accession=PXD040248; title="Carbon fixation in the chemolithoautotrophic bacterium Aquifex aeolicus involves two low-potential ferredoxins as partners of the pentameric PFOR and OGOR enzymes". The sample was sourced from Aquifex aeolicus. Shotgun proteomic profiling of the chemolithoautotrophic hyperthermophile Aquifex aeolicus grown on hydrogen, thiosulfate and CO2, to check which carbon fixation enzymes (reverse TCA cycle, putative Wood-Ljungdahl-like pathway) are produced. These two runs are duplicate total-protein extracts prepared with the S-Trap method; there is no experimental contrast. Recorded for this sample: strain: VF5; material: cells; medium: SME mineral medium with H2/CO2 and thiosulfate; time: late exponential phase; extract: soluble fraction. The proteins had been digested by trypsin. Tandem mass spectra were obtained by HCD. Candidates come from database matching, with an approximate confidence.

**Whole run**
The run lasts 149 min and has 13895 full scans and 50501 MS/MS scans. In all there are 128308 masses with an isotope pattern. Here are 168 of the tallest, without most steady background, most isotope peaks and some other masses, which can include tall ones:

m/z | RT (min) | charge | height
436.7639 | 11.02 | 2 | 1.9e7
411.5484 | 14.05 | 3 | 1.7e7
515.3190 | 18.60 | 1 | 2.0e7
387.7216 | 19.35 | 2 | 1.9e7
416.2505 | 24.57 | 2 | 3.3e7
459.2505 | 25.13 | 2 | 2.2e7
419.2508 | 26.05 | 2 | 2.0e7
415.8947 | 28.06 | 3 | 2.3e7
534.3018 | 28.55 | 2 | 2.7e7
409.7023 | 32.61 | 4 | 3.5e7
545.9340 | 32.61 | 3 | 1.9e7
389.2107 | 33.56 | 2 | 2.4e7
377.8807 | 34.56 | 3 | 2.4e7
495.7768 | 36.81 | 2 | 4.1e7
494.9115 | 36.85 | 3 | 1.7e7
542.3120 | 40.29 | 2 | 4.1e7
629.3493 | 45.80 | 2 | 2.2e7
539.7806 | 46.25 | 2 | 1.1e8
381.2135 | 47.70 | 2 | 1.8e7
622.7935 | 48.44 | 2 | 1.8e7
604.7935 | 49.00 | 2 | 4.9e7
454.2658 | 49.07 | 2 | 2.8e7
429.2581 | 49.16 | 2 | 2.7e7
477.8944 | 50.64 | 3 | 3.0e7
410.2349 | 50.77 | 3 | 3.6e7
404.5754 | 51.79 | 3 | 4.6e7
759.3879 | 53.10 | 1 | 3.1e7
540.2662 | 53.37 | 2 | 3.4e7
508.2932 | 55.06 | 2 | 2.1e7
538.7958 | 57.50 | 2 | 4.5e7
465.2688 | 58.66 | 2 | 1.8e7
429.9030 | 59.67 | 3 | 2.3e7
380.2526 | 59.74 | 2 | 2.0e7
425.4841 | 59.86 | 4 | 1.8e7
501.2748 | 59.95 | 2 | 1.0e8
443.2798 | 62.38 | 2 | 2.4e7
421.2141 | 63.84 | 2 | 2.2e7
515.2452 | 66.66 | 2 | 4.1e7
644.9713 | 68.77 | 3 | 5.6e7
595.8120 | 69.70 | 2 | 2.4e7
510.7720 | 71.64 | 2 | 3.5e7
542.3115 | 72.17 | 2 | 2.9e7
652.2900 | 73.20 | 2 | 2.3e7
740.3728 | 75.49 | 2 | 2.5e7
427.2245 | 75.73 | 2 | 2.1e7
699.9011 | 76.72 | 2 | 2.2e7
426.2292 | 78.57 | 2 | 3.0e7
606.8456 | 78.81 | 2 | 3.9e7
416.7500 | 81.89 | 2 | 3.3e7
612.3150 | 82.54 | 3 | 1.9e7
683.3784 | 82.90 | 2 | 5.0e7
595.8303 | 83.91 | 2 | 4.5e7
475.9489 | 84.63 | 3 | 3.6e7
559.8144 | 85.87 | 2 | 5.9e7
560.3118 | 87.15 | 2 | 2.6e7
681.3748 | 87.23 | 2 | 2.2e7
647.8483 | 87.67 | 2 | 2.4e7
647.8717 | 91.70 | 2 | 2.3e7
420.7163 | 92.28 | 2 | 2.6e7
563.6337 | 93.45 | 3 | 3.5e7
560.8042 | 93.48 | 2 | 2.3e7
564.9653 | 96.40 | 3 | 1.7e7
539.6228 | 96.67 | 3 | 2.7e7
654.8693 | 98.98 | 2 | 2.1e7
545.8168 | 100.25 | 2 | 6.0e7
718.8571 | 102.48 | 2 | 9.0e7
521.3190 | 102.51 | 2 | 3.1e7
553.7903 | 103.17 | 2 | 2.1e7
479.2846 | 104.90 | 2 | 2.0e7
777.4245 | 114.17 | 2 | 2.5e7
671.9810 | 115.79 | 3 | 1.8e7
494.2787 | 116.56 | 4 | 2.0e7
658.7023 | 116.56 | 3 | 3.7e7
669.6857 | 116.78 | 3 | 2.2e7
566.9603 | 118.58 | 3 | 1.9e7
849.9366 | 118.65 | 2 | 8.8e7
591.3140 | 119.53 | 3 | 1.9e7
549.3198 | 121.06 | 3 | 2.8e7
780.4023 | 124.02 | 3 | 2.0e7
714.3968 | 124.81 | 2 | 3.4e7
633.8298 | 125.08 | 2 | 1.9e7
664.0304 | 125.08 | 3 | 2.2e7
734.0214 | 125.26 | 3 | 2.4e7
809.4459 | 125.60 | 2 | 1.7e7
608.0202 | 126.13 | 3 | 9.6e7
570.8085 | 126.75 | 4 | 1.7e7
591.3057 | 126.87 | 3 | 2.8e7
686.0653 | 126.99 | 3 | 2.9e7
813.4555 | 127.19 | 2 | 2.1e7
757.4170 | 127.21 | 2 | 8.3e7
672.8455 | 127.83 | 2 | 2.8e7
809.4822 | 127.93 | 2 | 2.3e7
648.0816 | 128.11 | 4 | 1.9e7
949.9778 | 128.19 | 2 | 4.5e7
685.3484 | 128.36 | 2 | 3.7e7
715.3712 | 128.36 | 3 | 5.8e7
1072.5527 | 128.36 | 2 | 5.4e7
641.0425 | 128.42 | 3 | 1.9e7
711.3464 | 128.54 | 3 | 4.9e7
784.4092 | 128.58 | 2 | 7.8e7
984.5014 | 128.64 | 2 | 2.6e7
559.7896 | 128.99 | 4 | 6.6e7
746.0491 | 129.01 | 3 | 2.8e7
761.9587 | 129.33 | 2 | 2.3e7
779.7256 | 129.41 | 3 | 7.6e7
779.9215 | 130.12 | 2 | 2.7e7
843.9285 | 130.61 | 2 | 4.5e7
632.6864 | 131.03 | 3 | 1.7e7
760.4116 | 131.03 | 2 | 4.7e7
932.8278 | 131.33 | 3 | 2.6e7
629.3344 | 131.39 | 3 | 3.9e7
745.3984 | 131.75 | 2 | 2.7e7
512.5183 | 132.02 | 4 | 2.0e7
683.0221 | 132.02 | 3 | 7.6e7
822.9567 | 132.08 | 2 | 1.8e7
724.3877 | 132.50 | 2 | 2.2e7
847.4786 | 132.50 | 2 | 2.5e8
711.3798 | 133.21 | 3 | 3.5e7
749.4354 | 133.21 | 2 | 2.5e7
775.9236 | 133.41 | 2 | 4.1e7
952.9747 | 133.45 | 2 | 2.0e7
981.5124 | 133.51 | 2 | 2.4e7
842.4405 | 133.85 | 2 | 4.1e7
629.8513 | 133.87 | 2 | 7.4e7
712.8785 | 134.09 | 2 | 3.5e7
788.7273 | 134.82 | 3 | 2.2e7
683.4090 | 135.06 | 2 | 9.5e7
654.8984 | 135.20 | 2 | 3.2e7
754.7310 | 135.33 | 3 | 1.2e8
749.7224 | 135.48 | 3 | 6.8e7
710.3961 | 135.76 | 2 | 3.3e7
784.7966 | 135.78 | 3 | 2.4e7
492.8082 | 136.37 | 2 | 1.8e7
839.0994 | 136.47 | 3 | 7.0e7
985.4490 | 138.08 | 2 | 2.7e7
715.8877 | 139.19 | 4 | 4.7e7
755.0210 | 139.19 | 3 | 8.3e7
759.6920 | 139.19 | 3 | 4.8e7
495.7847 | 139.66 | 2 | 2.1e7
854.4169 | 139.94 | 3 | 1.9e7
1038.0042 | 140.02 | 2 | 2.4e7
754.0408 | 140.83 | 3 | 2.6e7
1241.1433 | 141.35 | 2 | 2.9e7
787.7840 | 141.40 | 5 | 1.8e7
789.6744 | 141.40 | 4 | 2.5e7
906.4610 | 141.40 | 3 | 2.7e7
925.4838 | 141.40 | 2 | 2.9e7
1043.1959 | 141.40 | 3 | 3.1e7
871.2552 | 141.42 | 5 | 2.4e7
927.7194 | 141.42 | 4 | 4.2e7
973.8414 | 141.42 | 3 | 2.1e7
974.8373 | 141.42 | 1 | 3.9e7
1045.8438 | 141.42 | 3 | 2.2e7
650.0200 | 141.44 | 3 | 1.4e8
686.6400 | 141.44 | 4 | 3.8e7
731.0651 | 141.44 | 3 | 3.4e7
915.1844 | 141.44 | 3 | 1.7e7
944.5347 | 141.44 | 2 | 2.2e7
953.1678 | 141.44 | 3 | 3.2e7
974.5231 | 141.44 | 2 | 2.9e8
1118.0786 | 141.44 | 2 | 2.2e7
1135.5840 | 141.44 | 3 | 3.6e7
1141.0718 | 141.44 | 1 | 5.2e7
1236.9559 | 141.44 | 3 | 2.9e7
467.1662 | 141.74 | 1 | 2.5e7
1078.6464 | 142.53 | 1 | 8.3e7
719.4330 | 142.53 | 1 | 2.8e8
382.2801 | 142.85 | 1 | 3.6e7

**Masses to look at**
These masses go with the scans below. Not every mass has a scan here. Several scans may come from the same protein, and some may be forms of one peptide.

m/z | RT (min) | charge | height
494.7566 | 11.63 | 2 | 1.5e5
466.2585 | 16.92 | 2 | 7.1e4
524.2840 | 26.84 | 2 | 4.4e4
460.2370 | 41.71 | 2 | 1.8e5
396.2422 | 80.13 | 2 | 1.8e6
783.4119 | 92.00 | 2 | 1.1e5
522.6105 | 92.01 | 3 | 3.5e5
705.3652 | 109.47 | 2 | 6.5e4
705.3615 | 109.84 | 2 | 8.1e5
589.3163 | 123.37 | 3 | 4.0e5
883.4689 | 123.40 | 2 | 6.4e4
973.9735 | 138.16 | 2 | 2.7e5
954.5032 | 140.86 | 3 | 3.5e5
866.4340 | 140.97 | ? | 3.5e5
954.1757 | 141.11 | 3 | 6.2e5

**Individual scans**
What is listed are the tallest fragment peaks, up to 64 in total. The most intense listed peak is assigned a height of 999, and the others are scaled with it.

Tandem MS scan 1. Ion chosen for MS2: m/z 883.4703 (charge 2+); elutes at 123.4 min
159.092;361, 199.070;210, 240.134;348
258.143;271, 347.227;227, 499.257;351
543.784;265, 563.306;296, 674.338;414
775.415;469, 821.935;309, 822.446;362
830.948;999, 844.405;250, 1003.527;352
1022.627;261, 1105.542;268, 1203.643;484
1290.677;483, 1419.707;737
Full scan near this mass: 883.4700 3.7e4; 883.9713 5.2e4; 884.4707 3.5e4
Fragment assignments:
mz,ion
347.23,y3 +KLS
563.31,y5 +SE
499.26,b5
775.42,b7 +IY
1003.53,b9 +LD
1203.64,b11 +TV
1290.68,b12 +S
1419.71,b13 +E
830.95,b15++ +KL
543.78,b10-H2O++
821.94,b15-H2O++
822.45,b15-NH3++
240.13,internal-EK-H2O
258.14,internal-EK
Putative peptide: RGAVDIYLDTVSEKLS
Confidence: probable

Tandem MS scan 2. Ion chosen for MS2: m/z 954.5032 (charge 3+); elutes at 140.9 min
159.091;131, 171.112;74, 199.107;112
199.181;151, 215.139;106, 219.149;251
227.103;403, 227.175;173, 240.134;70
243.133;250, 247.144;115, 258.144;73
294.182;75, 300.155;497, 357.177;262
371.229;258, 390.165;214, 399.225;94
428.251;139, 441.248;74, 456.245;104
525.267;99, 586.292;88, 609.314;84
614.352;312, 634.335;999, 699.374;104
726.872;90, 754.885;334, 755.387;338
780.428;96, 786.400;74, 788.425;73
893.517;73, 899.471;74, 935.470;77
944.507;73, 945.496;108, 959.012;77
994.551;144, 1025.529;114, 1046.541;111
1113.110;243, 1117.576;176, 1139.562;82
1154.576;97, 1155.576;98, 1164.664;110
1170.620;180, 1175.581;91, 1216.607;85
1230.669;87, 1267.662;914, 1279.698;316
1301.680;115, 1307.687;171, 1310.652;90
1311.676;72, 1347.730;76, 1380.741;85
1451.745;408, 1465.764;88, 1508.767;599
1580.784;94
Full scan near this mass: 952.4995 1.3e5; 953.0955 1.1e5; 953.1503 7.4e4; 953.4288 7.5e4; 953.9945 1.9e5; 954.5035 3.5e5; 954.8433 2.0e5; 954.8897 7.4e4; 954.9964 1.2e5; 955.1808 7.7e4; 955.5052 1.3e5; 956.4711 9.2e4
Fragment assignments:
mz,ion
788.43,y7
944.51,y9 +GV
1170.62,y11 +PE
1267.66,y12 +P
634.34,y12++
1380.74,y13 +L
1113.11,y21++
1307.69,y24++ +PEY
247.14,b2 +VF
945.50,b8
219.15,a2
390.17,internal-PEY
699.37,internal-PEYPVI
Putative peptide: VFPEYPVISLSTFLPPEGVGADELRK at M+1
Confidence: probable

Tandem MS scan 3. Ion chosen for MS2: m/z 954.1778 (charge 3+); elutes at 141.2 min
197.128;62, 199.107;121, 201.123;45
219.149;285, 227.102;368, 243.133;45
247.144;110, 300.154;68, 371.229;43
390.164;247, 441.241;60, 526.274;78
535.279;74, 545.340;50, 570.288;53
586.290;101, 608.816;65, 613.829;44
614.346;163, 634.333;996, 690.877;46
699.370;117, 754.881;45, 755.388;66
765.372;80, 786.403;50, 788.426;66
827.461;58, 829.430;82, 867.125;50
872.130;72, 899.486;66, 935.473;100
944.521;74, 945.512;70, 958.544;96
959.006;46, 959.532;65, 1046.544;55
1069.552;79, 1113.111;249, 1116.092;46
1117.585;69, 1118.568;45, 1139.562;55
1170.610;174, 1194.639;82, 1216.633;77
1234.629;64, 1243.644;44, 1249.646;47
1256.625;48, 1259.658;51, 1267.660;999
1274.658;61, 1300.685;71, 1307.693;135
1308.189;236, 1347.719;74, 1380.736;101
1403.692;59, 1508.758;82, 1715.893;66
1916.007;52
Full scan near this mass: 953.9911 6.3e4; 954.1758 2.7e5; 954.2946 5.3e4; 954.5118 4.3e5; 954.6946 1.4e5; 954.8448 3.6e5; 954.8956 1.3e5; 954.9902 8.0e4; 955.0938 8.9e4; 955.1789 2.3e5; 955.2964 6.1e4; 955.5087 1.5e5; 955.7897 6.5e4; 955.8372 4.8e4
Fragment assignments:
mz,ion
545.34,y4
788.43,y7 +GAD
944.52,y9 +GV
1170.61,y11 +PE
1267.66,y12 +P
634.33,y12++
1380.74,y13 +L
690.88,y13++
1715.89,y16 +STF
1916.01,y18 +SL
1113.11,y21++ +PVI
1194.64,y22++ +Y
1307.69,y24++ +PE
872.13,y24+++
247.14,b2 +VF
945.51,b8
1249.65,y12-H2O
219.15,a2
197.13,internal-PV
199.11,internal-PE-CO
201.12,internal-IS
227.10,internal-PE
243.13,internal-EL
390.16,internal-PEY
586.29,internal-PEYPV
699.37,internal-PEYPVI
1308.19,y24++ isotope
Putative peptide: VFPEYPVISLSTFLPPEGVGADELRK
Confidence: probable

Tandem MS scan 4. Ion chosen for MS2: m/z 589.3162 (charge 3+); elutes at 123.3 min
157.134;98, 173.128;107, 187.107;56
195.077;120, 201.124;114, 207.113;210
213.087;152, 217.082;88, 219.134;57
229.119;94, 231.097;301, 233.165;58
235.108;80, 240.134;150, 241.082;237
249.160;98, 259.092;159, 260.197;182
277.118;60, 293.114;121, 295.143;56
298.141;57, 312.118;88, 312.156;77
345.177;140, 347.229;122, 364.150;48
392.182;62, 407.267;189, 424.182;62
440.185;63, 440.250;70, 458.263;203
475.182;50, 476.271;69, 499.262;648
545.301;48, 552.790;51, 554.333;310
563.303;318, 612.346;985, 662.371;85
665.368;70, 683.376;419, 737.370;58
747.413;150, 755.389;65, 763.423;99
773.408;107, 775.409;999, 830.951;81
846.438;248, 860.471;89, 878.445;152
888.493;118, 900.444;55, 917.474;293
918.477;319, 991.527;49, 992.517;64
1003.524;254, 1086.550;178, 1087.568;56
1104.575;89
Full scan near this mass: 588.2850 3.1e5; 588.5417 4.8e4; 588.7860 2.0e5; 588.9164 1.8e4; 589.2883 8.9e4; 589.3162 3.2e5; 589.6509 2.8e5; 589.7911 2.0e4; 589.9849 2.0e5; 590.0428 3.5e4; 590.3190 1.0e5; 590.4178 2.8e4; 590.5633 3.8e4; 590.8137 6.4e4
Same neutral mass as scan 1, in a different charge state and at about the same time. Recurring here: scan 1's b5, b7, b9, b15++, y3 and y5.
Fragment assignments:
mz,ion
219.13,y2 +LS
347.23,y3 +K
476.27,y4 +E
563.30,y5 +S
662.37,y6 +V
763.42,y7 +T
878.45,y8 +D
991.53,y9 +L
499.26,b5
612.35,b6 +I
775.41,b7 +Y
888.49,b8 +L
1003.52,b9 +D
1104.58,b10 +T
552.79,b10++
830.95,b15++
201.12,y2-H2O
458.26,y4-H2O
1086.55,b10-H2O
747.41,a7
187.11,internal-VS
217.08,internal-DT
229.12,internal-DI
345.18,internal-SEK
392.18,internal-DIY
Putative peptide: RGAVDIYLDTVSEKLS
Confidence: confident

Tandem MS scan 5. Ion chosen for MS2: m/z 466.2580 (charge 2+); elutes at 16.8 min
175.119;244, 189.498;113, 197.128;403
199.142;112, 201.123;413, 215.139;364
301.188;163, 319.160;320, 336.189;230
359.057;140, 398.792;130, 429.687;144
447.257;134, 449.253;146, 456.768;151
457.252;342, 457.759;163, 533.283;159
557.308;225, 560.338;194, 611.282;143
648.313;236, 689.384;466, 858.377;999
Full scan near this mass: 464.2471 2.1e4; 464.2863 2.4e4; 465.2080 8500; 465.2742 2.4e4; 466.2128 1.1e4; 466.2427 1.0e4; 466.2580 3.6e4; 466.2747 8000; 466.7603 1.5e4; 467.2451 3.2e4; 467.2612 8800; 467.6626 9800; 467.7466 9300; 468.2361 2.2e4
Fragment assignments: none made
Putative peptide: unknown

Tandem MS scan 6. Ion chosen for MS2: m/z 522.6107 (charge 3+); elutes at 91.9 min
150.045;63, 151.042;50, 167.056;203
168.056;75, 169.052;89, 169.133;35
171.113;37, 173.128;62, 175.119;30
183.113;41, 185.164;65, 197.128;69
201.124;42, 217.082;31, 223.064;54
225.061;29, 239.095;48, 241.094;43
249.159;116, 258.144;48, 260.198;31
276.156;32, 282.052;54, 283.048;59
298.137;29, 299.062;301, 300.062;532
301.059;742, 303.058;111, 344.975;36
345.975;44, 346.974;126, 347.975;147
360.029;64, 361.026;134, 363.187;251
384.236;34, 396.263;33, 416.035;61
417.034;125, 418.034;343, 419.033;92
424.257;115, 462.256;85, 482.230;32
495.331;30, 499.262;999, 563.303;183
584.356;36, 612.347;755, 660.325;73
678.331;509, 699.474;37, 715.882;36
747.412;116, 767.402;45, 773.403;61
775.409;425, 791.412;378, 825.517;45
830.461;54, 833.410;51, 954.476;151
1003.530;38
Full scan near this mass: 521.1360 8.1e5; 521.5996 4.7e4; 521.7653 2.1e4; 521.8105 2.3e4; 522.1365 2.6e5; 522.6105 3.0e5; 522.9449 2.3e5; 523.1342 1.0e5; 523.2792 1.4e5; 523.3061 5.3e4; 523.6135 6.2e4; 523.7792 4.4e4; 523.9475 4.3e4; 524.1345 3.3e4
Compared with scan 1, the neutral mass is about 200.12 Da lighter. The peaks in common include that scan's b5 and b7. Shifted by that mass: that scan's y5 to 363.19 (y3 here).
Fragment assignments:
mz,ion
276.16,y2 +EK
363.19,y3 +S
462.26,y4 +V
563.30,y5 +T
678.33,y6 +D
791.41,y7 +L
954.48,y8 +Y
384.24,b4
499.26,b5 +D
612.35,b6 +I
775.41,b7 +Y
258.14,y2-H2O
660.33,y6-H2O
773.40,y7-H2O
482.23,b5-NH3
747.41,a7
171.11,internal-AV
173.13,internal-TV-CO
183.11,internal-TV-H2O
201.12,internal-TV
217.08,internal-DT
Putative peptide: RGAVDIYLDTVSEK
Confidence: confident

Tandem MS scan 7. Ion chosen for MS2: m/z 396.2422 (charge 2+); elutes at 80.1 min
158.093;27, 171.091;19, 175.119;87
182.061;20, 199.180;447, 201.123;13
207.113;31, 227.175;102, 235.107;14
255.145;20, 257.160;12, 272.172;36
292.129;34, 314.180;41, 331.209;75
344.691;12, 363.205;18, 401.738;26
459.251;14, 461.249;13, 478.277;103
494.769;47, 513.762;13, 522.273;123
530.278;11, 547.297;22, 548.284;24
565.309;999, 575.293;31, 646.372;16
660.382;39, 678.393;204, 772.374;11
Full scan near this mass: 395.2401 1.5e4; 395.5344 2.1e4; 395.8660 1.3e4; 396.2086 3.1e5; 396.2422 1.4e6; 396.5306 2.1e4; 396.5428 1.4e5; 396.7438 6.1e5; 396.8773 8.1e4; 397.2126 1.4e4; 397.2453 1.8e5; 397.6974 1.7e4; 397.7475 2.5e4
Fragment assignments:
mz,ion
175.12,y1 +R
331.21,y3 +GV
478.28,y4 +F
565.31,y5 +S
678.39,y6 +L
227.18,b2 +LL
158.09,y1-NH3
257.16,y2-NH3
314.18,y3-NH3
461.25,y4-NH3
547.30,y5-H2O
548.28,y5-NH3
660.38,y6-H2O
199.18,a2
201.12,internal-LS
207.11,internal-SF-CO
235.11,internal-SF
292.13,internal-SFG
Putative peptide: LLSFGVR
Confidence: confident

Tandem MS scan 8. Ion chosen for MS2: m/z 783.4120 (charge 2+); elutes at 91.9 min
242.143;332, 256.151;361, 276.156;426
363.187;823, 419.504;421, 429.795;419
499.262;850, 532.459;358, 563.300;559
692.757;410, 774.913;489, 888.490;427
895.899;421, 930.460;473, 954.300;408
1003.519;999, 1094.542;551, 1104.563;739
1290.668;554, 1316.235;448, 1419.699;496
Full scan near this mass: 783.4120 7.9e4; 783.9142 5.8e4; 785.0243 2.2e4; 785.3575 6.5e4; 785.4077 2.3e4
The same neutral mass as scan 6, at another charge and at about the same time. The peaks in common include that scan's b5, y2, y3 and y5.
Fragment assignments:
mz,ion
276.16,y2 +EK
363.19,y3 +S
563.30,y5 +TV
499.26,b5
888.49,b8 +IYL
1003.52,b9 +D
1104.56,b10 +T
1290.67,b12 +VS
1419.70,b13 +E
Putative peptide: RGAVDIYLDTVSEK
Confidence: confident

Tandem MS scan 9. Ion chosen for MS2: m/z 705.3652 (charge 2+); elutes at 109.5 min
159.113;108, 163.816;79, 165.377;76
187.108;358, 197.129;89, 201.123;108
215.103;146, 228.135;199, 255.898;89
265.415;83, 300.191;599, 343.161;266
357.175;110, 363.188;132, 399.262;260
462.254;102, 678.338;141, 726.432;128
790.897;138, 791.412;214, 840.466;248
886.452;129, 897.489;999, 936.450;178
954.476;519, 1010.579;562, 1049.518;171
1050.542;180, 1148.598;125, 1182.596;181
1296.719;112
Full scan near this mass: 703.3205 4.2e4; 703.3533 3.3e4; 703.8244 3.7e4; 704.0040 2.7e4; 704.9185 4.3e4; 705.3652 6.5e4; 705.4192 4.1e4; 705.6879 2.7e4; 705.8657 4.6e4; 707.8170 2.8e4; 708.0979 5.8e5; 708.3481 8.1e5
Compared with scan 6, the neutral mass is about 156.09 Da lighter. Recurring here: scan 6's y3, y4, y6, y7 and y8. Moved by the same mass: scan 6's b4 to 228.14 (b3 here), b5 to 343.16 (b4 here).
Fragment assignments:
mz,ion
363.19,y3 +SEK
462.25,y4 +V
678.34,y6 +DT
791.41,y7 +L
954.48,y8 +Y
1182.60,y10 +DI
228.14,b3 +GAV
343.16,b4 +D
1050.54,y9-NH3
Putative peptide: GAVDIYLDTVSEK
Confidence: probable
Likely co-fragmented peptide: SVLVIGGGPAGLAAAR [z=2] - b2 187.11, b3 300.19, b4 399.26, y10 840.47, y11 897.49, y12 1010.58

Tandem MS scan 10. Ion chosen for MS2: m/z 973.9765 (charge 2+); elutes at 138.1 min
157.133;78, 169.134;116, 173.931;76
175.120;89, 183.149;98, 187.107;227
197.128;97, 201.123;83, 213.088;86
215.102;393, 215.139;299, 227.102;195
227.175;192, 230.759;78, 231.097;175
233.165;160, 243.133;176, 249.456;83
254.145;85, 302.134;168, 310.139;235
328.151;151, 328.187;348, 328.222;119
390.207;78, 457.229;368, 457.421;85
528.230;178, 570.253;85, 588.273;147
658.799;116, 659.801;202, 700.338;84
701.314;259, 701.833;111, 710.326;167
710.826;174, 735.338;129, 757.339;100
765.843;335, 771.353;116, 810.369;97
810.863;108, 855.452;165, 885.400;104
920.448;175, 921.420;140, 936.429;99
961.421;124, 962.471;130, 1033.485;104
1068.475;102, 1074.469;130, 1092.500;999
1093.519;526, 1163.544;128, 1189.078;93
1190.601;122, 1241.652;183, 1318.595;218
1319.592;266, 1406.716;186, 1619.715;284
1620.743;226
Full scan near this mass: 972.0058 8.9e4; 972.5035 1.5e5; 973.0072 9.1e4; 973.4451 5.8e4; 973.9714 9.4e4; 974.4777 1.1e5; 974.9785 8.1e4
Fragment assignments: none made
Putative peptide: none found

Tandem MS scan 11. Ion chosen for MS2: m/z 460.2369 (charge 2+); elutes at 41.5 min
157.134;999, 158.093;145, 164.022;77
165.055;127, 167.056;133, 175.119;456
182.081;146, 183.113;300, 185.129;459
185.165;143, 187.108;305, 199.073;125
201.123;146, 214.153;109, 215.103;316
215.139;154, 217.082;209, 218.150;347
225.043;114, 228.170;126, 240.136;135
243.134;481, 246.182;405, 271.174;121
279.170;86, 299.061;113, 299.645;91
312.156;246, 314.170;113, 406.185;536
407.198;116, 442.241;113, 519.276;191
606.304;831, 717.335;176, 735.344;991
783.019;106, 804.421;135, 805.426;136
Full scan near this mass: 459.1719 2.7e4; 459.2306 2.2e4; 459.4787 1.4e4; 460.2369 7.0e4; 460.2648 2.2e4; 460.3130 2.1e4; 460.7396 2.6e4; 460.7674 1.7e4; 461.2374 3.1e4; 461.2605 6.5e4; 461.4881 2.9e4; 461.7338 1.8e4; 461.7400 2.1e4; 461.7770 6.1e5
Fragment assignments:
mz,ion
175.12,y1 +R
406.19,y3 +GC[Propionamide]
519.28,y4 +I
606.30,y5 +S
735.34,y6 +E
185.13,b2 +AL
314.17,b3 +E
158.09,y1-NH3
717.34,y6-H2O
157.13,a2
183.11,internal-SI-H2O
199.07,internal-ES-H2O
201.12,internal-SI
215.14,internal-LE-CO
217.08,internal-ES
243.13,internal-LE
Putative peptide: ALESIGC[Propionamide]R
Confidence: likely

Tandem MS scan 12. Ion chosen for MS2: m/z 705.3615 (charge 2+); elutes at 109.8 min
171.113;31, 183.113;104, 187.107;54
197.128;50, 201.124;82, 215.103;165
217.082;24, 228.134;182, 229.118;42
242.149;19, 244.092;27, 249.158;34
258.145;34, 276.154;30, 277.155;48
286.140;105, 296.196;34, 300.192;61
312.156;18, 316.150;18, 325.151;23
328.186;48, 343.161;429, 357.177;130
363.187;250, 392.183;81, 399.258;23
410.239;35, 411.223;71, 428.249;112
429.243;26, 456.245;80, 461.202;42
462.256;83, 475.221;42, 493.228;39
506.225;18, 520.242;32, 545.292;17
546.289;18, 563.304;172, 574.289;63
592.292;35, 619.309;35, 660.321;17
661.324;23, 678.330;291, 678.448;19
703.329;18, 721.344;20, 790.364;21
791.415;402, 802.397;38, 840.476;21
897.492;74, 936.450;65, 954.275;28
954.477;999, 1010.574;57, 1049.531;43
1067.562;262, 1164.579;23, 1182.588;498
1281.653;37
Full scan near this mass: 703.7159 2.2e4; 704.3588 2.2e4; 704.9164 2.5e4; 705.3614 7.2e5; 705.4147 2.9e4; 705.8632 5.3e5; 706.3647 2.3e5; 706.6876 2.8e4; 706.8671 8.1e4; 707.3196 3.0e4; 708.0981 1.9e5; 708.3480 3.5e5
The same precursor as scan 9 and at about the same time. Recurring here: scan 9's b3, b4, y3, y4, y6, y7, y8 and y10.
Fragment assignments:
mz,ion
276.15,y2 +EK
363.19,y3 +S
462.26,y4 +V
563.30,y5 +T
678.33,y6 +D
791.42,y7 +L
954.48,y8 +Y
1067.56,y9 +I
1182.59,y10 +D
1281.65,y11 +V
228.13,b3 +GAV
343.16,b4 +D
456.25,b5 +I
619.31,b6 +Y
258.15,y2-H2O
545.29,y5-H2O
660.32,y6-H2O
1164.58,y10-H2O
325.15,b4-H2O
428.25,a5
171.11,internal-AV
183.11,internal-TV-H2O
201.12,internal-TV
215.10,internal-VD
217.08,internal-DT
229.12,internal-DI
249.16,internal-IY-CO
277.16,internal-IY
286.14,internal-AVD
316.15,internal-DTV
328.19,internal-VDI
392.18,internal-DIY
493.23,internal-YLDT
Putative peptide: GAVDIYLDTVSEK
Confidence: confident
Likely co-fragmented peptide: SVLVIGGGPAGLAAAR [z=2] - b2 187.11, b3 300.19, b4 399.26, y11 897.49, y12 1010.57

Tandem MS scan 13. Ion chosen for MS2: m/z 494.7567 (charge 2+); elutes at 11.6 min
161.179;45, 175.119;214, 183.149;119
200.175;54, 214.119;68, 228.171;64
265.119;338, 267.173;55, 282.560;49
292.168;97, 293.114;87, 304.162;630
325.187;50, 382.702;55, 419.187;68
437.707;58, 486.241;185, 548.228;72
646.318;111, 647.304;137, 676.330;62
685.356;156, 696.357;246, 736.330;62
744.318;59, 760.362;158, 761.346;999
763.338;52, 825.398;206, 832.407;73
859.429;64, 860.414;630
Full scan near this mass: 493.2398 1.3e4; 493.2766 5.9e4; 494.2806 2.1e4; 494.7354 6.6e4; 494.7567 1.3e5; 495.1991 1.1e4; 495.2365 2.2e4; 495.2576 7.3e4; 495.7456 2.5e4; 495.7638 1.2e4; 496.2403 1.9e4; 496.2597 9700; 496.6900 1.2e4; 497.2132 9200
Fragment assignments: none made
Putative peptide: not identified

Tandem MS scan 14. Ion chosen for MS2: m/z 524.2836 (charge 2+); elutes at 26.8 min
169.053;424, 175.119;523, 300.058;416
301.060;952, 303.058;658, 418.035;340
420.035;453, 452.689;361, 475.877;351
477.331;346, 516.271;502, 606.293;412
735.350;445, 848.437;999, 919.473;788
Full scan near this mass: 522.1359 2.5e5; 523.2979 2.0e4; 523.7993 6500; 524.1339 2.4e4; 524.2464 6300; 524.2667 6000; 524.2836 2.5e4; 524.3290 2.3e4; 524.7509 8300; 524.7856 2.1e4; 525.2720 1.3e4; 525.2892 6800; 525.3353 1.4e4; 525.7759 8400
Fragment assignments:
mz,ion
175.12,y1 +R
735.35,y6
848.44,y7 +L
919.47,y8 +A
Putative peptide: KALESIGC[Propionamide]R
Confidence: likely

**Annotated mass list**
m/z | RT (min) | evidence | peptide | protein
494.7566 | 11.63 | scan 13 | unknown | -
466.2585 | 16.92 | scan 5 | unknown | -
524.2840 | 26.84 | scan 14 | KALESIGC[Propionamide]R (uncertain) | Alanine--glyoxylate aminotransferase family protein (O67530), if the peptide is right
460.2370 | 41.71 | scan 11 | ALESIGC[Propionamide]R (uncertain) | Alanine--glyoxylate aminotransferase family protein (O67530), if the peptide is right
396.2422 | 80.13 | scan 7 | LLSFGVR | Alanine--glyoxylate aminotransferase family protein (O67530)
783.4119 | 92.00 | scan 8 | RGAVDIYLDTVSEK | Alanine--glyoxylate aminotransferase family protein (O67530)
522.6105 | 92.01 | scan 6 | RGAVDIYLDTVSEK | Alanine--glyoxylate aminotransferase family protein (O67530)
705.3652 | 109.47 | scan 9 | GAVDIYLDTVSEK | Alanine--glyoxylate aminotransferase family protein (O67530)
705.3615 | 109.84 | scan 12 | GAVDIYLDTVSEK | Alanine--glyoxylate aminotransferase family protein (O67530)
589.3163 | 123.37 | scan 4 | RGAVDIYLDTVSEKLS | Alanine--glyoxylate aminotransferase family protein (O67530)
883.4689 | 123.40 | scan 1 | RGAVDIYLDTVSEKLS | Alanine--glyoxylate aminotransferase family protein (O67530)
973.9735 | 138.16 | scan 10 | unknown | -
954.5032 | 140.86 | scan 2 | VFPEYPVISLSTFLPPEGVGADELRK at M+1 | Alanine--glyoxylate aminotransferase family protein (O67530)
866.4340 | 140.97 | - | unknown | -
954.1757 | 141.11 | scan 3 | VFPEYPVISLSTFLPPEGVGADELRK | Alanine--glyoxylate aminotransferase family protein (O67530)

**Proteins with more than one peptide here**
- Scans 1, 2, 3, 4, 6, 7, 8, 9 and 12: 5 peptides of Alanine--glyoxylate aminotransferase family protein (aq_1593, O67530). These scans cover residues 32-57, 59-65 and 104-119 of its 119 residues. Scans 11 and 14 may belong here too.